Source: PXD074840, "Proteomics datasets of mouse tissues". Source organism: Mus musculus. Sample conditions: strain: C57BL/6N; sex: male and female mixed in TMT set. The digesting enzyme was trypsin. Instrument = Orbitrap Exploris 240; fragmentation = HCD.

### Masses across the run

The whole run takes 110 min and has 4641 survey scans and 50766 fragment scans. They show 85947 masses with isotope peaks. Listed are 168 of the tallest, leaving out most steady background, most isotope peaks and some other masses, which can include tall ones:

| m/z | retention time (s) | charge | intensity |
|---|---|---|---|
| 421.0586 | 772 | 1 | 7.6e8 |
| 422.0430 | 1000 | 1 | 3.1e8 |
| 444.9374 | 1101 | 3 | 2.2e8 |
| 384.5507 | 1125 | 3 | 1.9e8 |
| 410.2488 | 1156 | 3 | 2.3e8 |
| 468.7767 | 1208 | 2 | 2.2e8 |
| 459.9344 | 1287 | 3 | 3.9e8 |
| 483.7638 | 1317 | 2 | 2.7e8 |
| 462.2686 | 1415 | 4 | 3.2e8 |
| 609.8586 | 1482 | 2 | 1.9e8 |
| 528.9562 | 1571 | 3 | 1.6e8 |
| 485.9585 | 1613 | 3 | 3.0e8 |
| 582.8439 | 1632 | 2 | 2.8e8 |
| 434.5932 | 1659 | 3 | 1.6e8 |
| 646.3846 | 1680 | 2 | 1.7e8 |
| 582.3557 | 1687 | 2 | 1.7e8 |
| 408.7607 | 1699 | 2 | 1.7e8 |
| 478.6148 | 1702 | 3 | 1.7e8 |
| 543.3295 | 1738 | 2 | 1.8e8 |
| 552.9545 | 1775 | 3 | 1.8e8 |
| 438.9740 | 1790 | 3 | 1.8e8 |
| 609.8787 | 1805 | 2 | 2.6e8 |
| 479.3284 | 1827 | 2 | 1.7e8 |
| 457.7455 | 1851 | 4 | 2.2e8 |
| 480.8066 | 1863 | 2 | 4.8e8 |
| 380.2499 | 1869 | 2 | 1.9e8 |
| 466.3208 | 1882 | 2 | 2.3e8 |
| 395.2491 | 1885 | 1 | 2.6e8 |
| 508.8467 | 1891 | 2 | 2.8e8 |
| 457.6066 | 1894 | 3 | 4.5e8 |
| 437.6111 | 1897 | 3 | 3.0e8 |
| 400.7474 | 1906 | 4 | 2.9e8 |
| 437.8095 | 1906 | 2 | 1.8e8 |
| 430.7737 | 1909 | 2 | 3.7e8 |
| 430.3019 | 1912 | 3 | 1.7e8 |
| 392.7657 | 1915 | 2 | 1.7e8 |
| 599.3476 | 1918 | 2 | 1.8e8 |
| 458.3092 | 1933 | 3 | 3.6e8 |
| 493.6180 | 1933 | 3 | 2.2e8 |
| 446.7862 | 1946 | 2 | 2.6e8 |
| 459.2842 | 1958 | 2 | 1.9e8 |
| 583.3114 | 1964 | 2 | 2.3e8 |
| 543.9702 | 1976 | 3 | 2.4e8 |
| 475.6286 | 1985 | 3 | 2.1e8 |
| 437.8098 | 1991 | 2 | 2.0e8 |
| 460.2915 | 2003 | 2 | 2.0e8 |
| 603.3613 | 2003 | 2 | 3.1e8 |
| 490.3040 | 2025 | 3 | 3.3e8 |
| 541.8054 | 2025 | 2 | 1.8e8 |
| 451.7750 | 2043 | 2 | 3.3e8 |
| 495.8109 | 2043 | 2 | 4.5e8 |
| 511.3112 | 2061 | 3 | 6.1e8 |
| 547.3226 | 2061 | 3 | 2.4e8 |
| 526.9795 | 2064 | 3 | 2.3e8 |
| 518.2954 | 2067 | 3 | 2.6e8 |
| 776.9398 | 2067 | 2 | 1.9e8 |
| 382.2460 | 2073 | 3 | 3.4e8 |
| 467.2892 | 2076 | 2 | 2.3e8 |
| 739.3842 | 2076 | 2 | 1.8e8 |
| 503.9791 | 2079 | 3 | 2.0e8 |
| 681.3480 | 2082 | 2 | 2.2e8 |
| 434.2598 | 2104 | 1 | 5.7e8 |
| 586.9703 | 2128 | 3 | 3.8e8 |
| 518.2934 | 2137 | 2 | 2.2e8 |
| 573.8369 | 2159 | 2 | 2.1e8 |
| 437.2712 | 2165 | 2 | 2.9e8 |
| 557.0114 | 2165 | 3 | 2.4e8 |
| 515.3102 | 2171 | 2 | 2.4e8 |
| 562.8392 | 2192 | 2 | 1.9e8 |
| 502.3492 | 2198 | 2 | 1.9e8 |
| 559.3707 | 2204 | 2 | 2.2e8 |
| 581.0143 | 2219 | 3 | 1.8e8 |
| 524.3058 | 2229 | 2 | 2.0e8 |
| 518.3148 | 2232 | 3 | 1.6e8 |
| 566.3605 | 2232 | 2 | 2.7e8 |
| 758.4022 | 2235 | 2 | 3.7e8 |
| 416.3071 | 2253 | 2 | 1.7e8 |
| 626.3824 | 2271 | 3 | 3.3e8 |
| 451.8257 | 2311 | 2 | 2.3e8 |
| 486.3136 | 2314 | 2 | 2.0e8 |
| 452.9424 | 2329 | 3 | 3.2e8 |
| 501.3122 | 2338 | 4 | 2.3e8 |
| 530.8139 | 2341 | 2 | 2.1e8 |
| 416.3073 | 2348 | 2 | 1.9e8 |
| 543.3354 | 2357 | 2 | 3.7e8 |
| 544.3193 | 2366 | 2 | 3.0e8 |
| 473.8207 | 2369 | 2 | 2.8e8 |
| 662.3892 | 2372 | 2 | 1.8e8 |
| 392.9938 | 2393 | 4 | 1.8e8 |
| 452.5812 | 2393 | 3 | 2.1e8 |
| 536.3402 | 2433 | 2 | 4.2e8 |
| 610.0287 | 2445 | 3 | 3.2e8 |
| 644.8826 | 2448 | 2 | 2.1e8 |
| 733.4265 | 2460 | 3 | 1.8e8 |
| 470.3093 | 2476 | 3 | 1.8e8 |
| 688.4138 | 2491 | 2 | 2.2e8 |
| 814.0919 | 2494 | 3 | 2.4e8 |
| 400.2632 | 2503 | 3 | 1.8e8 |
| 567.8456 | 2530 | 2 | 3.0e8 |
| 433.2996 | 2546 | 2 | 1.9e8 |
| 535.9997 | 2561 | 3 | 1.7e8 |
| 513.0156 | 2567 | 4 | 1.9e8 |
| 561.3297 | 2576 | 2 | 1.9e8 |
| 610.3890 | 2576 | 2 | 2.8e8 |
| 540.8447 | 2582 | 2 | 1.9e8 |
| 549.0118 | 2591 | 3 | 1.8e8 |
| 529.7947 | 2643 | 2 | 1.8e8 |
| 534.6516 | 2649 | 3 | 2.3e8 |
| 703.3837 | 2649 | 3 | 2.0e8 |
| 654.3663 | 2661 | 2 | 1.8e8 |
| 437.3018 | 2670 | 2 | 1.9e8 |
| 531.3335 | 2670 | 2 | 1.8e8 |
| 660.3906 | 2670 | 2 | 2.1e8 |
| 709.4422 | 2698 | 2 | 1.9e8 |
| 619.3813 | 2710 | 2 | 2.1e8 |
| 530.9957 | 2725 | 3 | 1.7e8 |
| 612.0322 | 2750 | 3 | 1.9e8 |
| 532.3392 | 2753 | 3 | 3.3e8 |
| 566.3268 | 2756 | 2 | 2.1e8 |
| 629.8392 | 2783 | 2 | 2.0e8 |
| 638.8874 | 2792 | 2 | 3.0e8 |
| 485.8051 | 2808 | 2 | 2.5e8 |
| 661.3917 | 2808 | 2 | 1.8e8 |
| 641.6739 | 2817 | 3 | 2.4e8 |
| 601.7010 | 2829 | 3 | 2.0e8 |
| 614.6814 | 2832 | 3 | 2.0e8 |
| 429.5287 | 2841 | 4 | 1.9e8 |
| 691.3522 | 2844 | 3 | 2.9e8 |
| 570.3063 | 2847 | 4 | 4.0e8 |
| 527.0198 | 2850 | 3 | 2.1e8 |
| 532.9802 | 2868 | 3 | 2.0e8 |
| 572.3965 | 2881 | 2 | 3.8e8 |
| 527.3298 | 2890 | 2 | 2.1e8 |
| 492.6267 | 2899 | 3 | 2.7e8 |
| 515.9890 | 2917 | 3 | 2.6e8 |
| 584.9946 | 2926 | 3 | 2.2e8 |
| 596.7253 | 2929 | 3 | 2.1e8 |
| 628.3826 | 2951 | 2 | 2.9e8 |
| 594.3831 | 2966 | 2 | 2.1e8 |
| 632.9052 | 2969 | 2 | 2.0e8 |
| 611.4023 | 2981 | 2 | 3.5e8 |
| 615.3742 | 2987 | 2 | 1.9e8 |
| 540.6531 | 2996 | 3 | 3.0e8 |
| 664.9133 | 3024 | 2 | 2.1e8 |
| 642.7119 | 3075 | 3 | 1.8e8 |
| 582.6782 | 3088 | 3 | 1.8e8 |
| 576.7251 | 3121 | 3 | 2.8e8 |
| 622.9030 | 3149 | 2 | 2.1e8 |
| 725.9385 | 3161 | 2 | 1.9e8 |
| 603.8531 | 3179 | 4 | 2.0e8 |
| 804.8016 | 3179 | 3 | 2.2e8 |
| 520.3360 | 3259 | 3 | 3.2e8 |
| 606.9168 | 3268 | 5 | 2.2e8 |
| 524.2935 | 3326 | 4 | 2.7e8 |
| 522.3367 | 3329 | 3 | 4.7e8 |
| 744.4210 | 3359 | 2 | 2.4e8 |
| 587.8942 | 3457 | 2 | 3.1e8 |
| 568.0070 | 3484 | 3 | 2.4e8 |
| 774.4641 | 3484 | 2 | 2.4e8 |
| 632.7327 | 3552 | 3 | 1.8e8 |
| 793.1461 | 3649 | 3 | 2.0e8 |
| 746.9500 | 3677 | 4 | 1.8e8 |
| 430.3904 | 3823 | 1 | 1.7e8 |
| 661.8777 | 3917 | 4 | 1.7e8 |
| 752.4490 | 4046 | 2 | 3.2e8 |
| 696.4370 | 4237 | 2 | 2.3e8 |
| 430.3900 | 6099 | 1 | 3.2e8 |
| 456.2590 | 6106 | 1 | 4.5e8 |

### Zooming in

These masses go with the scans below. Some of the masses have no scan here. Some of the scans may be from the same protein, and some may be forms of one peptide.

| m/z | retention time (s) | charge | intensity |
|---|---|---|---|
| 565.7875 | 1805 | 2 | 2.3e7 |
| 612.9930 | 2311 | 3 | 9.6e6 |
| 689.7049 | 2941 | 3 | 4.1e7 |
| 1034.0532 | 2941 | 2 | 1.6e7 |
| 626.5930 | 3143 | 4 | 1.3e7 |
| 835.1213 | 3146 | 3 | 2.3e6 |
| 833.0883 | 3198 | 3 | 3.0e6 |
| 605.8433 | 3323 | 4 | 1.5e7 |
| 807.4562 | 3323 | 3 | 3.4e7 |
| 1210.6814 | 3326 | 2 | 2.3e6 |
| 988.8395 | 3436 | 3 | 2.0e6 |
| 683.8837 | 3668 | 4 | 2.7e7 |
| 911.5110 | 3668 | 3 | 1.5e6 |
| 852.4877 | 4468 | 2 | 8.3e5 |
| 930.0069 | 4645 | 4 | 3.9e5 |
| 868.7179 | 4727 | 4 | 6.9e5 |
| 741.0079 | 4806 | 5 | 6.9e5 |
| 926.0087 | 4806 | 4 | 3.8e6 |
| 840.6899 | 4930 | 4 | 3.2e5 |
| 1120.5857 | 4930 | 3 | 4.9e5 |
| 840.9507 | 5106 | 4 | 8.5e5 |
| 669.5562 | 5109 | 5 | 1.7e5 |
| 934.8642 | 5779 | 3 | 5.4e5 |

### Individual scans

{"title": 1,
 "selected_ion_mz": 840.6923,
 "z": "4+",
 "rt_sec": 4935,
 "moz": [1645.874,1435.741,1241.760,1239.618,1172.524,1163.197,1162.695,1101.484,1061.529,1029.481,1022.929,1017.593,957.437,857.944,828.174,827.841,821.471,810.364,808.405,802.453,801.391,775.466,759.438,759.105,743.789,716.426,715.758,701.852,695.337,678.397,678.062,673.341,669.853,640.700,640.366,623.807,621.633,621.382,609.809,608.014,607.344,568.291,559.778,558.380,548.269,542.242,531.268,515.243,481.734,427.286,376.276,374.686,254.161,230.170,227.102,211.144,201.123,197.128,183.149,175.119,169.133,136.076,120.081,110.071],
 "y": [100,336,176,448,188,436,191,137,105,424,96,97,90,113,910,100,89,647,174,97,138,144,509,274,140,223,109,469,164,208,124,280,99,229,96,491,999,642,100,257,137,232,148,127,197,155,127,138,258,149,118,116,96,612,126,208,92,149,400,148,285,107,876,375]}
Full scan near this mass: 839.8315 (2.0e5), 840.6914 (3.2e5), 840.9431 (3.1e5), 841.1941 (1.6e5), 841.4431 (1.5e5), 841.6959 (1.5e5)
Proposed peptides:
1) [+229.1629]-YAHM[+15.9949]VDVGQVGVNVPIPVPLPMFSFTGSR (confidence 99%)
Labelled peaks: imm F = 120.081, intact tag = 230.170, b(9)^2+ = 623.807, b(11)^2+ = 701.852, y(11) = 1239.618, y(9) = 1029.481, imm H = 110.071, y(13) = 1435.741, b(10)^2+ = 673.341, b(6)^2+ = 481.734, b(13)^2+ = 808.405, b(8)^2+ = 559.778, y(1) = 175.119, y(7) = 801.391, y(9)^2+ = 515.243, b(7)^2+ = 531.268, b(4)^2+ = 374.686, b(14)^2+ = 857.944, imm Y = 136.076, b(7) = 1061.529, y(15) = 1645.874, y(12)^2+ = 669.853

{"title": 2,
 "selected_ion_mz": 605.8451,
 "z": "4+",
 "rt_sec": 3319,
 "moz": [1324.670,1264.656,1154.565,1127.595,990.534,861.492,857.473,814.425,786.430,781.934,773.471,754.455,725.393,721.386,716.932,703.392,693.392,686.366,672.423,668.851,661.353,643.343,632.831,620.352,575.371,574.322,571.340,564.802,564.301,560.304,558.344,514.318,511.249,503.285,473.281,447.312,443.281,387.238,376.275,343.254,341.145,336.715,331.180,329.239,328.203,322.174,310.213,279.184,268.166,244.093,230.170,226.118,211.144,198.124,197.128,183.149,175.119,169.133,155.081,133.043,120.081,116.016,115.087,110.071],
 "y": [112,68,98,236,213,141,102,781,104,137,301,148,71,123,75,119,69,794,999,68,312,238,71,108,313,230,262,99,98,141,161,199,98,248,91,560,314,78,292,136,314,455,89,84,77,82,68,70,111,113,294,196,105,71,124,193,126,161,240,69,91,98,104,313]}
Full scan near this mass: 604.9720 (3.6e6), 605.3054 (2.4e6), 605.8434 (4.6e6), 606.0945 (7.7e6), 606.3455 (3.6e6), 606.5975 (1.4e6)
Proposed peptides:
1) [+229.1629]-VNAGDQPGADLGPLITPQAK[+229.1629] (confidence 99%)
Labelled peaks: y(4) = 672.423, b(5) = 686.366, b(6) = 814.425, y(2) = 447.312, y(4)^2+ = 336.715, int. DQP = 341.145, b(2) = 443.281, y(3) = 575.371, y(5) = 773.471, intact tag = 230.170, y(1) = 376.275, b(4) = 571.340, int. PG = 155.081, b(3) = 514.318, int. QP = 226.118, int. PL-CO = 183.149, y(3)-NH3 = 558.344, int. DQ = 244.093, b(12) = 1324.670, int. LGP = 268.166, int. PL = 211.144, a(6) = 786.430, int. PGADLG = 511.249, b(10) = 1154.565, b(1) = 329.239, y(5)^2+ = 387.238, y(4)-NH3^2+ = 328.203, int. QP-CO = 198.124

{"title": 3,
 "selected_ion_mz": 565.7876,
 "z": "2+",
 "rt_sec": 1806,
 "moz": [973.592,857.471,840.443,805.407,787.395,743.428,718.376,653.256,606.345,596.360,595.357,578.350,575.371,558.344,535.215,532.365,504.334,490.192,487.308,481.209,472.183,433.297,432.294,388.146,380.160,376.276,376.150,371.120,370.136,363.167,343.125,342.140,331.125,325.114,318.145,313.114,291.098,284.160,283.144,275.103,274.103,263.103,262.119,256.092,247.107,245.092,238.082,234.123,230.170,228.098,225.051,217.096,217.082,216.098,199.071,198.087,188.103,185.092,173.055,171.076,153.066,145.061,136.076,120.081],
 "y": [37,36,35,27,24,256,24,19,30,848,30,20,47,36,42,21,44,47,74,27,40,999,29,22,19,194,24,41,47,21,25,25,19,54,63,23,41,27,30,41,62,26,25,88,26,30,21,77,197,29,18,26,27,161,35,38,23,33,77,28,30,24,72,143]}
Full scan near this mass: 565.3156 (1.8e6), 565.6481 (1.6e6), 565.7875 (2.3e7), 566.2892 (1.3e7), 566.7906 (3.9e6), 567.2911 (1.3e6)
Proposed peptides:
1) GDTNFYGK[+229.1629] (confidence 99%)
Labelled peaks: y(2) = 433.297, y(3) = 596.360, y(4) = 743.428, intact tag = 230.170, y(1) = 376.276, int. TN = 216.098, imm F = 120.081, b(3)-H2O = 256.092, int. NF-CO = 234.123, b(2) = 173.055, imm Y = 136.076, b(3) = 274.103, b(4)-H2O = 370.136, b(5) = 535.215, b(4)-NH3 = 371.120, int. TN-H2O = 198.087, y(5) = 857.471, int. DT-H2O = 199.071, y(5)-NH3 = 840.443, int. DT = 217.082, int. NF = 262.119, a(2) = 145.061, int. DTN-H2O = 313.114, int. TN-CO = 188.103, b(4) = 388.146, int. TNF = 363.167, y(3)-H2O = 578.350, int. DTN = 331.125

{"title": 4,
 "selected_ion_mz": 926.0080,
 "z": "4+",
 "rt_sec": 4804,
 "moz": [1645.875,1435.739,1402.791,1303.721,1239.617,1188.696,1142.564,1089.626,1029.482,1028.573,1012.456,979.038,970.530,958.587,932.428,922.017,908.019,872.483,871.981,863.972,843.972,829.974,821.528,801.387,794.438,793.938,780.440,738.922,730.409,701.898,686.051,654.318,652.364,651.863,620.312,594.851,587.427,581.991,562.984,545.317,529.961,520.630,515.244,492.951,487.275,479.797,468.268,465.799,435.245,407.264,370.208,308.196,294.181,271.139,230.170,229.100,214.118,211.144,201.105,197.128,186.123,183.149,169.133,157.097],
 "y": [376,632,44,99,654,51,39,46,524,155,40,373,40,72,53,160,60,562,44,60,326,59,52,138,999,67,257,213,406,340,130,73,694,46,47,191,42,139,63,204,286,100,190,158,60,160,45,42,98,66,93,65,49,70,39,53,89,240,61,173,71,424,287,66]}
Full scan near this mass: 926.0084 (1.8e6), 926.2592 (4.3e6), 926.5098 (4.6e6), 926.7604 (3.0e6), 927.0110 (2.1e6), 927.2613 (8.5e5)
Relative to scan 1, this peptide measures about 341.26 Da heavier. Recurring here: that scan's y(7), y(9), y(9)^2+, y(11), y(13) and y(15). Moved by the same mass, divided by the ion's charge: scan 1's b(4)^2+ to 545.317 (b(5)^2+ here), b(6)^2+ to 652.364 (b(7)^2+ here), b(7) to 1402.791 (b(8) here), b(7)^2+ to 701.898 (b(8)^2+ here), b(8)^2+ to 730.409 (b(9)^2+ here).
Proposed peptides:
1) [+229.1629]-K[+229.1629]YAHMVDVGQVGVNVPIPVPLPMFSFTGSR (confidence 99%)
Labelled peaks: b(10)^2+ = 794.438, b(7)^2+ = 652.364, y(11) = 1239.617, y(13) = 1435.739, b(12)^2+ = 872.483, y(9) = 1029.482, int. PI-CO = 183.149, b(9)^2+ = 730.409, y(15) = 1645.875, b(14)^2+ = 979.038, b(8)^2+ = 701.898, b(11)^2+ = 843.972, int. VP-CO = 169.133, b(10)^3+ = 529.961, int. PI = 211.144, b(5)^2+ = 545.317, b(6)^2+ = 594.851, y(9)^2+ = 515.244, int. VP = 197.128, b(4)^2+ = 479.797, b(13)^2+ = 922.017, b(15)^2+ = 1028.573, b(12)^3+ = 581.991, y(7) = 801.387, b(15)^3+ = 686.051, b(7) = 1303.721, b(7)^3+ = 435.245, int. VGVN = 370.208, int. VN = 214.118, y(6) = 654.318, b(4) = 958.587, int. VN-CO = 186.123, int. GVN = 271.139, int. VPIP = 407.264, int. VG = 157.097, int. PIP = 308.196, b(11)^3+ = 562.984, int. PM-CO = 201.105, b(12)-NH3^2+ = 863.972, b(9)^3+ = 487.275, y(8) = 932.428, int. PM = 229.100, b(3) = 821.528, b(6) = 1188.696, int. PVP = 294.181, y(11)^2+ = 620.312, b(5) = 1089.626, b(8)^3+ = 468.268, b(8) = 1402.791, b(1) = 587.427, b(14)-NH3^2+ = 970.530, y(9)-NH3 = 1012.456, intact tag = 230.170, y(10) = 1142.564

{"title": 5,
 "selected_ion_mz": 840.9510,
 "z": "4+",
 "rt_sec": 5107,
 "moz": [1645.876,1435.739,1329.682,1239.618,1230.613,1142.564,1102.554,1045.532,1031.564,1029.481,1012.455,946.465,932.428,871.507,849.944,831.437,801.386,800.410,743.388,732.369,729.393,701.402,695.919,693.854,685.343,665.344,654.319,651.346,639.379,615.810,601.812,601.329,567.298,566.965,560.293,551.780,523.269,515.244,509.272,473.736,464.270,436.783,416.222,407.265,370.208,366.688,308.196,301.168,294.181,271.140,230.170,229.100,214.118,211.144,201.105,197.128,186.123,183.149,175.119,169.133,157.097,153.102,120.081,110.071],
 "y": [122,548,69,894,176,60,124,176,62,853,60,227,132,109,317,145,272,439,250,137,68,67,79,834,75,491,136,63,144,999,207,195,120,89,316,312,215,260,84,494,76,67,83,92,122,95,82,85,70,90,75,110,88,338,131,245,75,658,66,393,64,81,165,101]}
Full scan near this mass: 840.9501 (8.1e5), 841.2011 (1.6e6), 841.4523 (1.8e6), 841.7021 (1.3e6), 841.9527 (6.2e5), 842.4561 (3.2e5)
Proposed peptides:
1) [+229.1629]-YAHMVDVGQVGVNVP[+15.9949]IPVPLPMFSFTGSR with an M+1 precursor (confidence 90%)
Labelled peaks: b(9)^2+ = 615.810, y(11) = 1239.618, y(9) = 1029.481, b(11)^2+ = 693.854, int. IP-CO = 183.149, y(13) = 1435.739, b(6)^2+ = 473.736, b(10)^2+ = 665.344, b(13)^2+ = 800.410, int. PV-CO = 169.133, int. IP = 211.144, b(14)^2+ = 849.944, b(8)^2+ = 551.780, y(7) = 801.386, y(9)^2+ = 515.244, b(12)^2+ = 743.388, int. PV = 197.128, b(6) = 946.465, b(7)^2+ = 523.269, b(3) = 601.329, b(9) = 1230.613, b(7) = 1045.532, imm F = 120.081, b(5) = 831.437, b(4) = 732.369, y(6) = 654.319, y(8) = 932.428, int. PM-CO = 201.105, b(8) = 1102.554, int. VGVN = 370.208, int. PM = 229.100, imm H = 110.071, b(4)^2+ = 366.688, int. IPVP = 407.265, int. GVN = 271.140, int. VN = 214.118, b(3)^2+ = 301.168, b(5)^2+ = 416.222, int. PLP = 308.196, b(2) = 464.270, intact tag = 230.170, b(11)-NH3^2+ = 685.343, int. VN-CO = 186.123, int. PVP = 294.181, b(10) = 1329.682, y(1) = 175.119, int. VG = 157.097, y(10) = 1142.564, y(9)-NH3 = 1012.455

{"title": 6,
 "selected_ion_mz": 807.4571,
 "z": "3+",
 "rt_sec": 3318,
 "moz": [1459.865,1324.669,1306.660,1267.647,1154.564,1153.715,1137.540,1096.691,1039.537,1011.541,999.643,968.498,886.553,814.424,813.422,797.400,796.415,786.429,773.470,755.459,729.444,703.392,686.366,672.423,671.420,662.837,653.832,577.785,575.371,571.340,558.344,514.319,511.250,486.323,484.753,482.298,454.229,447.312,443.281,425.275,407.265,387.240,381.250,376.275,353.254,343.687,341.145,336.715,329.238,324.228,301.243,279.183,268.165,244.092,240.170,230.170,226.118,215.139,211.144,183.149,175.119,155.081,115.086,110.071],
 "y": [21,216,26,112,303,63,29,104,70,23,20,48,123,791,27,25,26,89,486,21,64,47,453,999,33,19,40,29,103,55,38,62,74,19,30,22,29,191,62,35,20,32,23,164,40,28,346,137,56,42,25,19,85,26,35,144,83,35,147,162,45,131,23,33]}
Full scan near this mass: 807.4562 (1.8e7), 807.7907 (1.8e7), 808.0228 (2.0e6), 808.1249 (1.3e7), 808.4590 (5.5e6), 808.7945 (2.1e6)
The same neutral mass as scan 2, at another charge and at about the same time. Recurring here: that scan's b(12), y(1), y(2), y(3), y(4), y(4)^2+, y(5) and y(5)^2+.
Proposed peptides:
1) [+229.1629]-VNAGDQPGADLGPLITPQAK[+229.1629] (confidence 99%)
Labelled peaks: y(4) = 672.423, b(6) = 814.424, y(5) = 773.470, b(5) = 686.366, int. DQP = 341.145, b(10) = 1154.564, b(12) = 1324.669, y(2) = 447.312, y(1) = 376.275, int. PL-CO = 183.149, int. PL = 211.144, intact tag = 230.170, y(4)^2+ = 336.715, int. PG = 155.081, y(6) = 886.553, b(11) = 1267.647, y(8) = 1096.691, y(3) = 575.371, a(6) = 786.429, int. LGP = 268.165, int. QP = 226.118, int. PGADLG = 511.250, b(9) = 1039.537, y(9) = 1153.715, b(3) = 514.319, b(2) = 443.281, b(1) = 329.238, b(4) = 571.340, b(8) = 968.498, int. PLI = 324.228, y(3)-NH3 = 558.344, b(2)-H2O = 425.275, int. IT = 215.139, y(5)^2+ = 387.240, b(10)-NH3 = 1137.540, int. PGADL = 454.229, b(6)-H2O = 796.415, int. DQ = 244.092, b(12)-H2O = 1306.660, a(1) = 301.243, b(6)-NH3 = 797.400, a(9) = 1011.541, int. LGPL = 381.250, y(7) = 999.643, a(3) = 486.323

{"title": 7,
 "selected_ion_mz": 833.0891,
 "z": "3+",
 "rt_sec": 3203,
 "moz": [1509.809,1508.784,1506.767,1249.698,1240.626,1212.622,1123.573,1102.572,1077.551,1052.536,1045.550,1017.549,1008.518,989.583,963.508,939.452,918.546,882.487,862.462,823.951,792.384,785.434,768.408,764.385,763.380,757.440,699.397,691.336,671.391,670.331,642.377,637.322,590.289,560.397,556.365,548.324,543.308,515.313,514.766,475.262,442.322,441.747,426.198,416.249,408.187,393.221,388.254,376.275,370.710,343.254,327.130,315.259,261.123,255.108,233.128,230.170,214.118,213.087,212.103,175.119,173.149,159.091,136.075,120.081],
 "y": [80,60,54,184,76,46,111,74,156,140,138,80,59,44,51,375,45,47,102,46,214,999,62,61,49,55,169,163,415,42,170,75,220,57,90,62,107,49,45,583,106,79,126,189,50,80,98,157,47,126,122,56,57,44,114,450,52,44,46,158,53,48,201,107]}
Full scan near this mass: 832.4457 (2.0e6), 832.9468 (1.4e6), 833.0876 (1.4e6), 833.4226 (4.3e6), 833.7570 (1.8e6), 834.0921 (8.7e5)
Proposed peptides:
1) [+229.1629]-IVNDNPYGNGTAIFTTN[+0.9840]GATAR (confidence 99%)
Labelled peaks: b(5) = 785.434, y(5) = 475.262, intact tag = 230.170, b(4) = 671.391, y(9) = 939.452, y(6) = 590.289, y(8) = 792.384, imm Y = 136.075, y(7) = 691.336, y(1) = 175.119, y(10) = 1052.536, b(7) = 1045.550, b(1) = 343.254, int. DNP = 327.130, int. PY-CO = 233.128, y(11) = 1123.573, imm F = 120.081, b(2) = 442.322, b(3) = 556.365, a(7) = 1017.549, b(8) = 1102.572, b(5)-NH3 = 768.408, int. PY = 261.123, a(1) = 315.259, a(5) = 757.440, int. VN = 214.118, b(6) = 882.487, int. NP = 212.103

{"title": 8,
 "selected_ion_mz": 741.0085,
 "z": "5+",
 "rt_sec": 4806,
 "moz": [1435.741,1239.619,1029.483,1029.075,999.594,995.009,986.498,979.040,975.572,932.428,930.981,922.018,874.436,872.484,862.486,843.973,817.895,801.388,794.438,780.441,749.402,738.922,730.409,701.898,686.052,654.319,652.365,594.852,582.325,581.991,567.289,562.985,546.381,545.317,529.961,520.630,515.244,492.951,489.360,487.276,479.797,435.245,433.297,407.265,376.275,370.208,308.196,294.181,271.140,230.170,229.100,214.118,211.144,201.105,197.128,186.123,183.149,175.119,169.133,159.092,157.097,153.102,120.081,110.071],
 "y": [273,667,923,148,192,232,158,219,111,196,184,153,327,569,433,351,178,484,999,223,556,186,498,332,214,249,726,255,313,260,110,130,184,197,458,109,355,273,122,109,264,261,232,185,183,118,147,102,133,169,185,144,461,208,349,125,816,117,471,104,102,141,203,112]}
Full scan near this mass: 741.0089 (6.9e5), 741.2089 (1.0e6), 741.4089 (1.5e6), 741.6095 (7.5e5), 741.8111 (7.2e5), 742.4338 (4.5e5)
Same neutral mass as scan 4, at another charge and at about the same time. Recurring here: that scan's b(15)^3+, y(6), y(7), y(8), y(9), y(9)^2+, y(11) and y(13).
Proposed peptides:
1) [+229.1629]-K[+229.1629]YAHMVDVGQVGVNVPIPVPLPMFSFTGSR (confidence 99%)
Labelled peaks: b(10)^2+ = 794.438, y(9) = 1029.483, int. PI-CO = 183.149, b(7)^2+ = 652.365, y(11) = 1239.619, b(12)^2+ = 872.484, b(9)^2+ = 730.409, y(7) = 801.388, int. VP-CO = 169.133, int. PI = 211.144, b(10)^3+ = 529.961, y(9)^2+ = 515.244, b(11)^2+ = 843.973, int. VP = 197.128, b(8)^2+ = 701.898, b(12)^3+ 13C = 582.325, y(13) = 1435.741, b(4)^2+ = 479.797, b(7)^3+ = 435.245, b(12)^3+ = 581.991, b(6)^2+ = 594.852, y(6) = 654.319, b(14)^2+ = 979.040, b(15)^3+ = 686.052, int. PM-CO = 201.105, imm F = 120.081, b(5)^2+ = 545.317, y(8) = 932.428, int. PM = 229.100, int. VPIP = 407.265, intact tag = 230.170, b(13)^2+ = 922.018, int. PIP = 308.196, int. VN = 214.118, int. GVN = 271.140, b(11)^3+ = 562.985, int. VN-CO = 186.123, int. VGVN = 370.208, y(1) = 175.119, imm H = 110.071, y(5) = 567.289, b(9)^3+ = 487.276, int. PVP = 294.181, int. VG = 157.097

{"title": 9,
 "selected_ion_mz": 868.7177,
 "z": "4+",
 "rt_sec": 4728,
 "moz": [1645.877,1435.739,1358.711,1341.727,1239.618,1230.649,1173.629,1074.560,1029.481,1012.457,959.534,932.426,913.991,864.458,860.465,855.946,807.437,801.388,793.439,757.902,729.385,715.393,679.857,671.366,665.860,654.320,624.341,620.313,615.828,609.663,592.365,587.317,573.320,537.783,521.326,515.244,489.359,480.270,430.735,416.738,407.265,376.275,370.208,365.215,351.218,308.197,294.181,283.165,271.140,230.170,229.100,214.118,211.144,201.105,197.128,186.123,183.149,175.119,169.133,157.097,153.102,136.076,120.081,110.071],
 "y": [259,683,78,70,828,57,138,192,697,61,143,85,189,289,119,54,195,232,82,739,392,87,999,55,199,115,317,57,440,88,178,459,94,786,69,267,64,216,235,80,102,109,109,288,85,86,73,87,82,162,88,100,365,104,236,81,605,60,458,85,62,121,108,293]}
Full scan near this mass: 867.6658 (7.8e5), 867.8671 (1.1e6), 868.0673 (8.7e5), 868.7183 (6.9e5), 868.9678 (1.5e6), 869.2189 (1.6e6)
Compared with scan 4, this peptide measures about 229.16 Da lighter. Recurring here: that scan's y(7), y(8), y(9), y(9)^2+, y(11), y(11)^2+, y(13) and y(15). Moved by the same mass, divided by the ion's charge: that scan's b(3) to 592.365, b(4)^2+ to 365.215, b(5) to 860.465, b(5)^2+ to 430.735, b(6) to 959.534.
Proposed peptides:
1) K[+229.1629]YAHMVDVGQVGVNVPIPVPLPMFSFTGSR (confidence 60%)
2) [+229.1629]-KYAHMVDVGQVGVNVPIPVPLPMFSFTGSR (confidence 40%)
Labelled peaks, taking the likeliest candidate: b(10)^2+ = 679.857, y(11) = 1239.618, b(7)^2+ = 537.783, b(12)^2+ = 757.902, y(9) = 1029.481, y(13) = 1435.739, int. PI-CO = 183.149, b(8)^2+ = 587.317, int. VP-CO = 169.133, b(9)^2+ = 615.828, b(11)^2+ = 729.385, int. PI = 211.144, imm H = 110.071, b(14)^2+ = 864.458, b(4)^2+ = 365.215, y(9)^2+ = 515.244, y(15) = 1645.877, int. VP = 197.128, b(5)^2+ = 430.735, y(7) = 801.388, b(6)^2+ = 480.270, b(13)^2+ = 807.437, b(7) = 1074.560, b(15)^2+ = 913.991, b(3) = 592.365, intact tag = 230.170, b(6) = 959.534, b(8) = 1173.629, imm Y = 136.076, b(5) = 860.465, y(6) = 654.320, int. VGVN = 370.208, imm F = 120.081, int. PM-CO = 201.105, int. VPIP = 407.265, int. VN = 214.118, int. PM = 229.100, b(15)^3+ = 609.663, int. PIP = 308.197, int. VG = 157.097, y(8) = 932.426, int. GVN = 271.140, int. VN-CO = 186.123, b(10) = 1358.711, int. PVP = 294.181, b(2) = 521.326, y(9)-NH3 = 1012.457, y(1) = 175.119, y(11)^2+ = 620.313, b(9) = 1230.649, b(14)-NH3^2+ = 855.946

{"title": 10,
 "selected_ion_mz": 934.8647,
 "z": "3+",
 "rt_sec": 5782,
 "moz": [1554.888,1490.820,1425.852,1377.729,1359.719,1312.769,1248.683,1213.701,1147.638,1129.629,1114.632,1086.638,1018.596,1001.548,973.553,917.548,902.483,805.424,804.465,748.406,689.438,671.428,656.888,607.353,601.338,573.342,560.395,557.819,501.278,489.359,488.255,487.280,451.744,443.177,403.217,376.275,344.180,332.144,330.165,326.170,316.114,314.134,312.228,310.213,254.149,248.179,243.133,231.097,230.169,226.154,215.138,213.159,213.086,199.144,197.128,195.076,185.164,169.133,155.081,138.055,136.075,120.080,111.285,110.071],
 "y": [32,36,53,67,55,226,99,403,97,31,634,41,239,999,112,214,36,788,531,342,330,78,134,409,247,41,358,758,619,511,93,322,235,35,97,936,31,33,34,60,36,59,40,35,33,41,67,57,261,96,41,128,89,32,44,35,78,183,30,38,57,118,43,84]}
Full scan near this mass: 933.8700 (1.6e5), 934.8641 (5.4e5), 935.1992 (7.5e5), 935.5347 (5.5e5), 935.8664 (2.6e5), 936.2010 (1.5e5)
Proposed peptides:
1) [+229.1629]-EEIFGPVLVVLETETLDEAIK[+229.1629] (confidence 99%)
Labelled peaks: b(7) = 1001.548, y(1) = 376.275, b(5) = 805.424, b(8) = 1114.632, y(5) = 804.465, y(2) = 489.359, b(9) = 1213.701, y(3) = 560.395, b(4) = 748.406, y(4) = 689.438, intact tag = 230.169, b(3) = 601.338, y(7) = 1018.596, b(10) = 1312.769, y(6) = 917.548, int. PV-CO = 169.133, int. VL = 213.159, imm F = 120.080, a(7) = 973.553, y(9) = 1248.683, y(8) = 1147.638, b(2) = 488.255, int. ET-H2O = 213.086, int. VL-CO = 185.164, y(4)-H2O = 671.428, int. EI = 243.133, y(10) = 1377.729, int. LET-H2O = 326.170, int. TET-H2O = 314.134, int. ET = 231.097, y(10)-H2O = 1359.719, b(11) = 1425.852, int. PV = 197.128, int. TL = 215.138, a(3) = 573.342, a(8) = 1086.638, int. VLV = 312.228, int. DEA = 316.114, y(11) = 1490.820, b(6) = 902.483, int. PVL = 310.213, int. TLD = 330.165, int. GPV = 254.149, int. TET = 332.144, int. VV = 199.144, b(12) = 1554.888, int. LET = 344.180, y(8)-H2O = 1129.629, int. GP = 155.081

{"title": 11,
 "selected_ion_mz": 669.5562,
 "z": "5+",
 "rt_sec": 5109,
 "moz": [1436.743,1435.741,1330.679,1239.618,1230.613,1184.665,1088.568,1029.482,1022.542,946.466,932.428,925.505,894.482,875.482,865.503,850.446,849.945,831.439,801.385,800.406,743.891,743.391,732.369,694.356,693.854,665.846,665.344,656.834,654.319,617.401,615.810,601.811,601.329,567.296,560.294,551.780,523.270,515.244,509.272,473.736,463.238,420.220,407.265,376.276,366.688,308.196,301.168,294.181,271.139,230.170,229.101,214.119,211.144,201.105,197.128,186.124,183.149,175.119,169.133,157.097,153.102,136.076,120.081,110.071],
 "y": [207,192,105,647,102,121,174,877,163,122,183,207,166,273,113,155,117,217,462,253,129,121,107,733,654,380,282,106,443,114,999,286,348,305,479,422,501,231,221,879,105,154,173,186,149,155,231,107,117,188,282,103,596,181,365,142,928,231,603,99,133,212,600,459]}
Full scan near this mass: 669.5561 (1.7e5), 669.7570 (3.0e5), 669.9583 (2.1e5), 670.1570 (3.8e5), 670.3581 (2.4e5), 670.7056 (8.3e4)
Relative to scan 1, this peptide measures about 16.00 Da lighter. Shared peaks include that scan's y(1), y(7), y(9), y(9)^2+, y(11) and y(13). Moved by the same mass, divided by the ion's charge: scan 1's b(4)^2+ to 366.688, b(6)^2+ to 473.736, b(7)^2+ to 523.270, b(8)^2+ to 551.780, b(9)^2+ to 615.810.
Proposed peptides:
1) [+229.1629]-YAHMVDVGQVGVNVPIPVPLPMFSFTGSR (confidence 99%)
Labelled peaks: b(9)^2+ = 615.810, int. PI-CO = 183.149, b(6)^2+ = 473.736, y(9) = 1029.482, b(11)^2+ 13C = 694.356, b(11)^2+ = 693.854, y(11) = 1239.618, int. VP-CO = 169.133, imm F = 120.081, int. PI = 211.144, b(7)^2+ = 523.270, y(7) = 801.385, imm H = 110.071, y(6) = 654.319, b(8)^2+ = 551.780, b(10)^2+ 13C = 665.846, int. VP = 197.128, b(3) = 601.329, int. PM = 229.101, b(10)^2+ = 665.344, b(13)^2+ = 800.406, b(3)^2+ = 301.168, y(9)^2+ = 515.244, y(1) = 175.119, b(5) = 831.439, imm Y = 136.076, y(13) 13C = 1436.743, y(13) = 1435.741, intact tag = 230.170, y(8) = 932.428, int. PM-CO = 201.105, int. VPIP = 407.265, b(14)^2+ 13C = 850.446, int. PIP = 308.196, y(4) = 420.220, b(4)^2+ = 366.688, int. VN-CO = 186.124, b(12)^2+ 13C = 743.891, b(6) = 946.466, b(12)^2+ = 743.391, int. GVN = 271.139, b(14)^2+ = 849.945, int. PIPVPL = 617.401, int. PVP = 294.181, b(4) = 732.369, b(10)-NH3^2+ = 656.834, int. VN = 214.119, b(9) = 1230.613, int. VG = 157.097

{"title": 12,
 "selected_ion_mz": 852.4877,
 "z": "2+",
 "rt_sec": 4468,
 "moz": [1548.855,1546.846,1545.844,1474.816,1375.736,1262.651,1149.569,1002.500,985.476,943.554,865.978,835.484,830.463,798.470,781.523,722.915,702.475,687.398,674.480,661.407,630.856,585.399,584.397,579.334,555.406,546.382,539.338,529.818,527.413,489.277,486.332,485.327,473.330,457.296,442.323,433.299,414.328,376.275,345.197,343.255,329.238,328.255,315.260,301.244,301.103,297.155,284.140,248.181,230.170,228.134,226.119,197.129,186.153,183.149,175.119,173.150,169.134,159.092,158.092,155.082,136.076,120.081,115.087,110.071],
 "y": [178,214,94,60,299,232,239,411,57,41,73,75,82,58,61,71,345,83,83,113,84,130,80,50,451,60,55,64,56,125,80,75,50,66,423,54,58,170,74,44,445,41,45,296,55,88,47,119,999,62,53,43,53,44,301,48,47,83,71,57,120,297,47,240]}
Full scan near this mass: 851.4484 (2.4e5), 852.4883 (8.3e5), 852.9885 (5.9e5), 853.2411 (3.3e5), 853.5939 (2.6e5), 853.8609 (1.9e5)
Proposed peptides:
1) [+229.1629]-VLLFPWTEQSVR (confidence 99%)
Labelled peaks: intact tag = 230.170, b(3) = 555.406, b(1) = 329.238, b(2) = 442.323, y(8) = 1002.500, b(4) = 702.475, y(1) = 175.119, y(11) = 1375.736, imm F = 120.081, a(1) = 301.244, y(9) = 1149.569, y(10) = 1262.651, y(4) = 489.277, a(4) = 674.480, imm W = 159.092, y(1)-NH3 = 158.092, b(5)-H2O = 781.523, a(2) = 414.328, y(8)-NH3 = 985.476, a(3) = 527.413, int. PW = 284.140

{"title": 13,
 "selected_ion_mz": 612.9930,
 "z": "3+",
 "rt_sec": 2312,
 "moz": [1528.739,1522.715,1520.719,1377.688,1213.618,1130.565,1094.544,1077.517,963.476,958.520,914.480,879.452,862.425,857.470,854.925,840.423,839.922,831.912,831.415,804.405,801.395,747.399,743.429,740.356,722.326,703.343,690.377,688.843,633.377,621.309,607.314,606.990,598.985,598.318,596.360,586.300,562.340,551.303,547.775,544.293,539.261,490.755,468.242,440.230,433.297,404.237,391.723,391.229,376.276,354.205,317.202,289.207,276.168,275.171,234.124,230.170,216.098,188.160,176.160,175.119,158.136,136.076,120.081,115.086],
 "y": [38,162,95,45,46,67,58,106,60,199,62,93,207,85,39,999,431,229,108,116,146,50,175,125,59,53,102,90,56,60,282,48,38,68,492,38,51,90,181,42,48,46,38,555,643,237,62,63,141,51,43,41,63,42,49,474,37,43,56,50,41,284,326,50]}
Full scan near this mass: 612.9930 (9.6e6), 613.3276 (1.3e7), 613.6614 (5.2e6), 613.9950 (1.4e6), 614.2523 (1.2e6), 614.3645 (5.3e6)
Compared with scan 3, the neutral mass is about 706.40 Da heavier. Recurring here: scan 3's y(1), y(2), y(3), y(4) and y(5). Shifted by that mass: scan 3's b(2) to 879.452 (b(6) here), b(4) to 1094.544 (b(8) here).
Proposed peptides:
1) [+229.1629]-SSFRGDTNFYGK[+229.1629] (confidence 99%)
Labelled peaks: y(2) = 433.297, b(6)^2+ = 440.230, y(3) = 596.360, intact tag = 230.170, imm F = 120.081, imm Y = 136.076, parent-NH3^3+ = 607.314, b(2) = 404.237, b(6)-NH3 = 862.425, y(6) = 958.520, b(8)^2+ = 547.775, y(4) = 743.429, y(1) = 376.276, b(8)-NH3 = 1077.517, b(4)-NH3 = 690.377, b(6) = 879.452, b(3) = 551.303, y(5) = 857.470, y(8) = 1130.565, b(9)^2+ = 621.309, b(7)-NH3 = 963.476, b(8) = 1094.544, b(4)^2+ = 354.205, b(5)-NH3 = 747.399, parent-H2O^3+ = 606.990, b(8)-NH3^2+ = 539.261, b(7)^2+ = 490.755, b(1) = 317.202, a(1) = 289.207, int. TN = 216.098

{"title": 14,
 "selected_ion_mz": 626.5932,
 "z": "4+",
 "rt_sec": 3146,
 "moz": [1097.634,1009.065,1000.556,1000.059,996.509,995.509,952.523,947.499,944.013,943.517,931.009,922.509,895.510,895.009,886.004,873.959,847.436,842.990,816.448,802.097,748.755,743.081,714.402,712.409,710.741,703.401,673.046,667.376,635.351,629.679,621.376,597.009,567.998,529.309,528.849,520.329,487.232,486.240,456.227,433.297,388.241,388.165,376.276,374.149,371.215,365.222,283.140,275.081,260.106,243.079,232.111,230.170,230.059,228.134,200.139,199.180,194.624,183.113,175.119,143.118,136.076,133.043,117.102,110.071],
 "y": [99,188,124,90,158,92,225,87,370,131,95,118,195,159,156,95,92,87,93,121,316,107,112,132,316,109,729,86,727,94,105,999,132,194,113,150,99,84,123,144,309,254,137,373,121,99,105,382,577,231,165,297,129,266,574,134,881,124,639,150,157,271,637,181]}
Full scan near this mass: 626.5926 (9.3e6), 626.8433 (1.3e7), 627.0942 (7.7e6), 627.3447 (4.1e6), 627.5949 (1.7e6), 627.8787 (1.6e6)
Proposed peptides:
1) VC[+57.0215]NLIDSGTK[+229.1629]EGASILLDGRR (confidence 99%)
Labelled peaks: y(15)^3+ = 597.009, y(3)^2+ = 194.624, y(17)^3+ = 673.046, y(16)^3+ = 635.351, y(1) = 175.119, b(2) = 260.106, int. NL-CO = 200.139, int. C[+57.0215]N = 275.081, b(3) = 374.149, y(16)-NH3^2+ = 944.013, y(18)^3+ = 710.741, y(19)^3+ = 748.755, y(3) = 388.241, intact tag = 230.170, imm C(cam) = 133.043, int. NL = 228.134, int. C[+57.0215]NL = 388.165, y(16)^2+ = 952.523, y(15)^2+ 13C = 895.510, y(10)^2+ = 529.309, y(17)^2+ = 1009.065, a(2) = 232.111, y(15)^2+ = 895.009, y(15)-H2O^2+ = 886.004, y(6)-NH3 = 712.409, y(14)^3+ = 567.998, y(16)-H2O^2+ = 943.517, y(17)-NH3^2+ = 1000.556, y(20)^3+ = 802.097, y(3)-NH3 = 371.215, y(6)^2+ = 365.222, b(4) = 487.232, y(17)-H2O^2+ = 1000.059, y(4)-NH3 = 486.240

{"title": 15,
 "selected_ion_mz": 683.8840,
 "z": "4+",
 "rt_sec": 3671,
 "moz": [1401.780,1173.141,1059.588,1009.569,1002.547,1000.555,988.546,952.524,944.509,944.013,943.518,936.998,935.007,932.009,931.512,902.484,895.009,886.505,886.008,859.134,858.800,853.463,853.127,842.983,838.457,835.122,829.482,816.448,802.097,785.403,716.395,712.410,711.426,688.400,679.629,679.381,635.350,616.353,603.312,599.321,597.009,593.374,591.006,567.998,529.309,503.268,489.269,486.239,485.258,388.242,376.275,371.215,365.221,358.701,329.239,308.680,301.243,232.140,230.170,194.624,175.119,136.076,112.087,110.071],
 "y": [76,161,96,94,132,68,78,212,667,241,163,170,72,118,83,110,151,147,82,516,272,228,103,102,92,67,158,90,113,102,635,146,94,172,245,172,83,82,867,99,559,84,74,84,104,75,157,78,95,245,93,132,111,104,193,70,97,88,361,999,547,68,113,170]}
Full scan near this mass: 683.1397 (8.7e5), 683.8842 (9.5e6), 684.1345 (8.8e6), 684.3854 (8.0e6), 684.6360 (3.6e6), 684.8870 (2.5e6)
Relative to scan 14, this peptide measures about 229.16 Da heavier. Shared peaks include scan 14's y(6)^2+, y(10)^2+, y(14)^3+, y(15)^2+, y(15)^3+, y(16)^2+, y(16)^3+ and y(20)^3+. Moved by the same mass: scan 14's b(2) to 489.269, b(3) to 603.312, b(4) to 716.395.
Proposed peptides:
1) [+229.1629]-VC[+57.0215]NLIDSGTK[+229.1629]EGASILLDGRR (confidence 99%)
Labelled peaks: y(3)^2+ = 194.624, b(3) = 603.312, b(6) = 944.509, b(4) = 716.395, y(15)^3+ = 597.009, y(1) = 175.119, intact tag = 230.170, y(3) = 388.242, parent-NH3^4+ = 679.629, y(16)-NH3^2+ = 944.013, b(20)^3+ = 853.463, y(16)^2+ = 952.524, b(1) = 329.239, parent-H2O^4+ = 679.381, a(4) = 688.400, b(14)-H2O^2+ = 936.998, y(16)-H2O^2+ = 943.518, b(18)^2+ = 1173.141, b(5) = 829.482, b(2) = 489.269, y(15)^2+ = 895.009, y(15)-NH3^2+ = 886.505, y(6)-NH3 = 712.410, y(3)-NH3 = 371.215, b(15)^2+ = 1002.547, imm R-NH3 = 112.087, y(20)^3+ = 802.097, y(6)^2+ = 365.221, b(13)^2+ = 902.484, y(10)^2+ = 529.309, y(14)-NH3^2+ = 842.983, y(5)-NH3 = 599.321, a(1) = 301.243, y(4)-H2O = 485.258, y(6)-H2O = 711.426, b(11)^2+ = 838.457, y(14)^3+ = 567.998, y(16)^3+ = 635.350, y(5) = 616.353, y(15)-H2O^2+ = 886.008, y(4)-NH3 = 486.239, y(4) = 503.268, y(5)^2+ = 308.680, y(17)-NH3^2+ = 1000.555

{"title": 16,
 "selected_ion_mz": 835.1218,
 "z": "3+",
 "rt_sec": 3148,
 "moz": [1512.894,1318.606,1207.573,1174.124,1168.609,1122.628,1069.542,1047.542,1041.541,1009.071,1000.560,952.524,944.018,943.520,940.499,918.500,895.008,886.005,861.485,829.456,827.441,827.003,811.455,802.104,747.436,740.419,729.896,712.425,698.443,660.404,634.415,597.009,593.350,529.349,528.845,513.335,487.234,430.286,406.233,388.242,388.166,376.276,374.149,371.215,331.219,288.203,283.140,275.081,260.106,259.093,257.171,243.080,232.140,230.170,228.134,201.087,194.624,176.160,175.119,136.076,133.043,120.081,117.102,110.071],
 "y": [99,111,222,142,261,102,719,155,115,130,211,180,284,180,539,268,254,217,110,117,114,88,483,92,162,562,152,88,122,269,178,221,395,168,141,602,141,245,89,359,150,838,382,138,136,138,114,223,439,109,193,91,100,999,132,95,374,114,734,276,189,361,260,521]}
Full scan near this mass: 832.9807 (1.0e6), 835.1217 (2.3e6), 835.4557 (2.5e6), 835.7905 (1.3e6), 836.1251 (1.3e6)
Same neutral mass as scan 14, at another charge and at about the same time. The peaks in common include that scan's b(4), y(1), y(3), y(3)^2+, y(15)^2+, y(16)^2+, y(17)^2+ and y(20)^3+.
Proposed peptides:
1) VC[+57.0215]NLIDSGTK[+229.1629]EGASILLDGRR (confidence 90%)
Labelled peaks: intact tag = 230.170, y(1) = 175.119, b(2) = 260.106, b(3) = 374.149, y(3)^2+ = 194.624, y(3) = 388.242, y(16)-NH3^2+ = 944.018, y(15)^2+ = 895.008, y(15)-H2O^2+ = 886.005, y(17)-NH3^2+ = 1000.560, imm C(cam) = 133.043, y(16)^2+ = 952.524, y(16)-H2O^2+ = 943.520, int. C[+57.0215]NL = 388.166, b(4) = 487.234, y(3)-NH3 = 371.215, y(2) = 331.219, y(17)^2+ = 1009.071, y(19)^2+ = 1122.628, y(20)^3+ = 802.104

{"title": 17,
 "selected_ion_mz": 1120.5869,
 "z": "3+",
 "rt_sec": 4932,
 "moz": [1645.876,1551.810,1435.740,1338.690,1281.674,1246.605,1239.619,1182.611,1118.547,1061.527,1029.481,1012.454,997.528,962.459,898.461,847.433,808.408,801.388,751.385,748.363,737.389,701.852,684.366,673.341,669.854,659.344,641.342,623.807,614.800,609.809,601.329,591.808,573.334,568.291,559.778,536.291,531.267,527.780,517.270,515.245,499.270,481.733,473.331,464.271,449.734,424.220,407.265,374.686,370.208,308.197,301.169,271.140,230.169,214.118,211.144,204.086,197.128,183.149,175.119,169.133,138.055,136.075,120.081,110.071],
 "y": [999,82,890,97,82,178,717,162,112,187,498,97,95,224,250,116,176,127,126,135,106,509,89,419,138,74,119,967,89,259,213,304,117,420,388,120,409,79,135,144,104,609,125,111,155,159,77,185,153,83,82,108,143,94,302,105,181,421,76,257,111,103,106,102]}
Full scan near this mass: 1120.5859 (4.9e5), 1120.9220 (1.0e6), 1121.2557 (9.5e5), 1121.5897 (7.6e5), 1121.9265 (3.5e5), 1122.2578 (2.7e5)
The same neutral mass as scan 1, at another charge and at about the same time. The peaks in common include that scan's b(13)^2+, y(1), y(7), y(9), y(9)^2+, y(11), y(13) and y(15).
Proposed peptides:
1) [+229.1629]-YAHM[+15.9949]VDVGQVGVNVPIPVPLPMFSFTGSR (confidence 99%)
Labelled peaks: y(15) = 1645.876, b(9)^2+ = 623.807, y(13) = 1435.740, y(11) = 1239.619, b(6)^2+ = 481.733, b(11)^2+ = 701.852, y(9) = 1029.481, int. PI-CO = 183.149, b(10)^2+ = 673.341, b(7)^2+ = 531.267, b(8)^2+ = 559.778, int. PI = 211.144, int. VP-CO = 169.133, b(6)-CH4SO = 898.461, b(6) = 962.459, b(3) = 601.329, b(7) = 1061.527, b(4)^2+ = 374.686, int. VP = 197.128, b(9) = 1246.605, b(13)^2+ = 808.408, b(9)-CH4SO = 1182.611, b(5)^2+ = 424.220, int. VGVN = 370.208, y(9)^2+ = 515.245, intact tag = 230.169, b(4) = 748.363, y(7) = 801.388, b(12)^2+ = 751.385, a(3) = 573.334, b(5) = 847.433, b(8) = 1118.547, b(2) = 464.271, int. GVN = 271.140, imm F = 120.081, imm Y = 136.075, imm H = 110.071, y(9)-NH3 = 1012.454, y(12) = 1338.690, b(7)-CH4SO = 997.528, int. VN = 214.118, b(9)-H2O^2+ = 614.800, b(4)-CH4SO = 684.366, int. PIP = 308.197, b(13)-CH4SO = 1551.810, b(3)^2+ = 301.169, b(10)-CH4SO = 1281.674, int. VPIP = 407.265, y(1) = 175.119

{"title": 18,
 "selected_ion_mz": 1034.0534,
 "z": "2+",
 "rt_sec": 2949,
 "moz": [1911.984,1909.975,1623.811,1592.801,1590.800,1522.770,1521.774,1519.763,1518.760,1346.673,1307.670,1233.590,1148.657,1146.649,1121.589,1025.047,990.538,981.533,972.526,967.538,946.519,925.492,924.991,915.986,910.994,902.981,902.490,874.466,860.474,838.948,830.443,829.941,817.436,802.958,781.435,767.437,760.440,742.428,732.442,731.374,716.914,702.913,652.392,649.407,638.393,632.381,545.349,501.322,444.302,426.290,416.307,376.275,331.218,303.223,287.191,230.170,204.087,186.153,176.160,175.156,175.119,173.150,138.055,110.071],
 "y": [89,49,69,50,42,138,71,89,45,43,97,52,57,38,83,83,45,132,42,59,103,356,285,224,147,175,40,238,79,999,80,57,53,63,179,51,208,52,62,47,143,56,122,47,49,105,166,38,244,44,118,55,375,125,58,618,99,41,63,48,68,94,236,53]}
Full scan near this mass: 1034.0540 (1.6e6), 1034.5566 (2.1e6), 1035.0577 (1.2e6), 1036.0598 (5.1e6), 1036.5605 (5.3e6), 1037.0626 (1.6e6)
Proposed peptides:
1) [+229.1629]-TITSQWK[+229.1629]EEDATLS (confidence 99%)
Labelled peaks: b(10)^2+ = 838.948, intact tag = 230.170, b(1) = 331.218, b(12)^2+ 13C = 925.492, b(12)^2+ = 924.991, b(2) = 444.302, b(11)^2+ = 874.466, b(12)-H2O^2+ = 915.986, b(5) = 760.440, b(9)^2+ = 781.435, b(3) = 545.349, b(8)^2+ = 716.914, y(11) = 1522.770, b(13)^2+ = 981.533, a(1) = 303.223, b(7)^2+ = 652.392, a(2) = 416.307, b(4) = 632.381, b(6) = 946.519, y(9) = 1307.670, y(8) = 1121.589, parent-H2O^2+ = 1025.047, b(10)-NH3^2+ = 830.443, y(12) = 1623.811, a(5) = 732.442, b(10)-H2O^2+ = 829.941, b(5)-H2O = 742.428, int. K[+229.1629]EED = 731.374, b(2)-H2O = 426.290, b(13)-H2O^2+ = 972.526

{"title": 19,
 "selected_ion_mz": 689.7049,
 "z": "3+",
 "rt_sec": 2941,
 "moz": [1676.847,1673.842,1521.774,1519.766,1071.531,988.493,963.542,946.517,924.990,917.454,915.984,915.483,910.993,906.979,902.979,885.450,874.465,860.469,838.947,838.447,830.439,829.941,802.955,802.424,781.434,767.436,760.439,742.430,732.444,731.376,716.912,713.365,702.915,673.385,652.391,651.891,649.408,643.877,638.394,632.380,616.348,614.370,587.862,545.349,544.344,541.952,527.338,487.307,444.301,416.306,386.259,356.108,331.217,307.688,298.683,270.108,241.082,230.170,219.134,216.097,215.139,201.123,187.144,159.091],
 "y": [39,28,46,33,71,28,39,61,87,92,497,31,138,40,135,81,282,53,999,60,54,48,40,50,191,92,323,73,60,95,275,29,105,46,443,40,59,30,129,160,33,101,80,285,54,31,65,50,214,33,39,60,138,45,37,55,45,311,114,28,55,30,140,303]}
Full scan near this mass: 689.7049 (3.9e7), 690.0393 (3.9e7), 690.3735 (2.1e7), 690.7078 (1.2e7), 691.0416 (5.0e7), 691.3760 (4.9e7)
Same neutral mass as scan 18, in a different charge state and at about the same time. Recurring here: that scan's b(5), b(6), b(7)^2+, b(8)^2+, b(9)^2+, b(10)^2+, b(11)^2+ and b(12)^2+.
Proposed peptides:
1) [+229.1629]-TITSQWK[+229.1629]EEDATLS (confidence 99%)
Labelled peaks: b(10)^2+ = 838.947, b(12)-H2O^2+ = 915.984, b(7)^2+ = 652.391, b(5) = 760.439, intact tag = 230.170, imm W = 159.091, b(3) = 545.349, b(11)^2+ = 874.465, b(8)^2+ = 716.912, b(2) = 444.301, b(9)^2+ = 781.434, b(4) = 632.380, int. IT-CO = 187.144, b(1) = 331.217, y(2) = 219.134, b(4)-H2O = 614.370, int. K[+229.1629]EED = 731.376, b(12)^2+ = 924.990, b(5)-H2O = 742.430, b(3)-H2O = 527.338, b(6) = 946.517, a(5) = 732.444, int. IT = 215.139, int. WK[+229.1629] = 544.344, b(10)-NH3^2+ = 830.439, int. K[+229.1629]E = 487.307, int. WK[+229.1629]EE = 802.424, b(10)-H2O^2+ = 829.941, int. WK[+229.1629]E = 673.385, a(2) = 416.306, int. K[+229.1629]EE = 616.348, b(7)-NH3^2+ = 643.877, y(2)-H2O = 201.123, int. SQ = 216.097

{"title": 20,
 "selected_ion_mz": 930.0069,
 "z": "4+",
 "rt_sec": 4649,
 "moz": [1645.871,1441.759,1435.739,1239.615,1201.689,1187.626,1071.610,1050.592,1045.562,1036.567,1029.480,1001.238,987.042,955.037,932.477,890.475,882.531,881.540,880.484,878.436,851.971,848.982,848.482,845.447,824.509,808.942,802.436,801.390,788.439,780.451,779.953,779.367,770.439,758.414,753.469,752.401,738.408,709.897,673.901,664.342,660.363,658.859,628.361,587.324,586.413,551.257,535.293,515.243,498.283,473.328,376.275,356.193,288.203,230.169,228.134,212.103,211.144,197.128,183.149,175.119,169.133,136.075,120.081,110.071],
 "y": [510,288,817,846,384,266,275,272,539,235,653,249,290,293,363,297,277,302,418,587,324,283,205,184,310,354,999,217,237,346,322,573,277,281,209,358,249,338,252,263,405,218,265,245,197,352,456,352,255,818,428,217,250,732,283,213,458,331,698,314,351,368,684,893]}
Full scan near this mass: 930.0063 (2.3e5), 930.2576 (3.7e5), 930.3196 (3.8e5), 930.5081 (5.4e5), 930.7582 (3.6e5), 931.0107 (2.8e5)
Relative to scan 8, this peptide measures about 15.99 Da heavier. Shared peaks include that scan's y(1), y(7), y(9), y(9)^2+, y(11) and y(13). Shifted by that mass, divided by the ion's charge: that scan's b(7)^2+ to 660.363, b(8)^2+ to 709.897, b(9)^2+ to 738.408, b(10)^2+ to 802.436, b(10)^3+ to 535.293.
Proposed peptides:
1) [+229.1629]-K[+229.1629]YAHM[+15.9949]VDVGQVGVNVPIPVPLPMFSFTGSR (confidence 90%)
Labelled peaks: b(10)^2+ = 802.436, imm H = 110.071, y(11) = 1239.615, y(13) = 1435.739, intact tag = 230.169, imm F = 120.081, y(9) = 1029.480, y(15) = 1645.871, b(10)^3+ = 535.293, b(12)^2+ = 880.484, b(7)^2+ = 660.363, imm Y = 136.075, y(9)^2+ = 515.243, b(8)^2+ = 709.897, b(11)^2+ = 851.971, y(1) = 175.119, b(14)^2+ = 987.042, b(9)^2+ = 738.408, b(12)^3+ = 587.324, b(15)^2+ = 1036.567, y(7) = 801.390

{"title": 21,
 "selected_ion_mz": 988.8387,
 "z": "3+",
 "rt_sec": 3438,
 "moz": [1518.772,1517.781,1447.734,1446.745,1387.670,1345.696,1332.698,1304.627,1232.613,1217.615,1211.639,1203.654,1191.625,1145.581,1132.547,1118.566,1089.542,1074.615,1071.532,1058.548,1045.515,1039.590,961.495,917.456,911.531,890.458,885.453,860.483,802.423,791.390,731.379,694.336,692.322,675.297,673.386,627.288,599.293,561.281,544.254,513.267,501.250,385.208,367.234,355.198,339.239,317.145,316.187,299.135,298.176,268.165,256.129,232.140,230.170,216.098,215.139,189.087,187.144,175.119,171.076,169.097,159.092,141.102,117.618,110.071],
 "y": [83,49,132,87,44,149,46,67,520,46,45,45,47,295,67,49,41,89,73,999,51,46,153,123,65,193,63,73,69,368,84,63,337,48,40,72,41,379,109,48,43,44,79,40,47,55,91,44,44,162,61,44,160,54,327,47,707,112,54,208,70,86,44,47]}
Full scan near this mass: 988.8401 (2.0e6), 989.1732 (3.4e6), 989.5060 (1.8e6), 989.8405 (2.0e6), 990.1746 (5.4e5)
Proposed peptides:
1) TITSQWK[+229.1629]EEDATLSSPAVVMPTMGR (confidence 99%)
Labelled peaks: y(10) = 1058.548, a(2) = 187.144, y(12) = 1232.613, y(5) = 561.281, y(7) = 791.390, y(6) = 692.322, b(2) = 215.139, y(11) = 1145.581, int. PA = 169.097, y(8) = 890.458, int. PAV = 268.165, intact tag = 230.170, y(9) = 961.495, y(13) = 1345.696, b(10) = 1447.734, y(23)^3+ = 917.456, y(1) = 175.119, y(5)-NH3 = 544.254, b(3) = 316.187, b(7) = 1074.615, y(14) = 1446.745, int. PA-CO = 141.102, int. K[+229.1629]EED = 731.379, b(11) = 1518.772, int. PAVV = 367.234, imm W = 159.092, int. SPA = 256.129, int. TSQ = 317.145, int. SQ = 216.098, int. TS-H2O = 171.076, y(15) = 1517.781, y(6)-NH3 = 675.297, b(5)-H2O = 513.267, int. TS = 189.087, b(9) = 1332.698, y(20)^2+ = 1217.615, b(8) = 1203.654, int. TSQ-H2O = 299.135, b(4)-H2O = 385.208, y(2) = 232.140, b(3)-H2O = 298.176, int. WK[+229.1629]E = 673.386, int. SPAV = 355.198

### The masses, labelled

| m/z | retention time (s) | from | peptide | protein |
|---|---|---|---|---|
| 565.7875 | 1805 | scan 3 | GDTNFYGK[+229.1629] | Aldh6a1 |
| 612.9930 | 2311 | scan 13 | [+229.1629]-SSFRGDTNFYGK[+229.1629] | Aldh6a1 |
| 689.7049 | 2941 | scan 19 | [+229.1629]-TITSQWK[+229.1629]EEDATLS | Aldh6a1 |
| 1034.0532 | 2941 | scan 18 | [+229.1629]-TITSQWK[+229.1629]EEDATLS | Aldh6a1 |
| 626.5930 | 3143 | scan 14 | VC[+57.0215]NLIDSGTK[+229.1629]EGASILLDGRR | Aldh6a1 |
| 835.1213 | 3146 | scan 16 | VC[+57.0215]NLIDSGTK[+229.1629]EGASILLDGRR | Aldh6a1 |
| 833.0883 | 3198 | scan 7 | [+229.1629]-IVNDNPYGNGTAIFTTN[+0.9840]GATAR | Aldh6a1 |
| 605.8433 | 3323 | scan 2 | [+229.1629]-VNAGDQPGADLGPLITPQAK[+229.1629] | Aldh6a1 |
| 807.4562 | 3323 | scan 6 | [+229.1629]-VNAGDQPGADLGPLITPQAK[+229.1629] | Aldh6a1 |
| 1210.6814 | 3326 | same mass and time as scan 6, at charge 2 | [+229.1629]-VNAGDQPGADLGPLITPQAK[+229.1629] | Aldh6a1 |
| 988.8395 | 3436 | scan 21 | TITSQWK[+229.1629]EEDATLSSPAVVMPTMGR | Aldh6a1 |
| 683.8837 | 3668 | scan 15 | [+229.1629]-VC[+57.0215]NLIDSGTK[+229.1629]EGASILLDGRR | Aldh6a1 |
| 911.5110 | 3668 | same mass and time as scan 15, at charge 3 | [+229.1629]-VC[+57.0215]NLIDSGTK[+229.1629]EGASILLDGRR | Aldh6a1 |
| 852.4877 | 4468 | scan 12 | [+229.1629]-VLLFPWTEQSVR | Tha1 |
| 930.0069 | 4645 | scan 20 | [+229.1629]-K[+229.1629]YAHM[+15.9949]VDVGQVGVNVPIPVPLPMFSFTGSR | Aldh6a1 |
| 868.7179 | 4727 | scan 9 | K[+229.1629]YAHMVDVGQVGVNVPIPVPLPMFSFTGSR (site uncertain) | Aldh6a1 |
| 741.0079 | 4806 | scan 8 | [+229.1629]-K[+229.1629]YAHMVDVGQVGVNVPIPVPLPMFSFTGSR | Aldh6a1 |
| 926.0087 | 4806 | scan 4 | [+229.1629]-K[+229.1629]YAHMVDVGQVGVNVPIPVPLPMFSFTGSR | Aldh6a1 |
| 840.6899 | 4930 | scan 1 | [+229.1629]-YAHM[+15.9949]VDVGQVGVNVPIPVPLPMFSFTGSR | Aldh6a1 |
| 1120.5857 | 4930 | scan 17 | [+229.1629]-YAHM[+15.9949]VDVGQVGVNVPIPVPLPMFSFTGSR | Aldh6a1 |
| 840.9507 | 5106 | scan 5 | [+229.1629]-YAHMVDVGQVGVNVP[+15.9949]IPVPLPMFSFTGSR with an M+1 precursor | Aldh6a1 |
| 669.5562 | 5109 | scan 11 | [+229.1629]-YAHMVDVGQVGVNVPIPVPLPMFSFTGSR | Aldh6a1 |
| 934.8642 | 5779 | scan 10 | [+229.1629]-EEIFGPVLVVLETETLDEAIK[+229.1629] | Aldh6a1 |

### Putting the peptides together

- Scans 1, 2, 3, 4, 5, 6, 7, 8, 9, 10, 11, 13, 14, 15, 16, 17, 18, 19, 20 and 21: 10 peptides of Methylmalonate-semialdehyde/malonate-semialdehyde dehydrogenase [acylating], mitochondrial (Aldh6a1, Q9EQ20). These scans cover residues 345-364, 367-387, 416-500 and 511-535 of its 535 residues.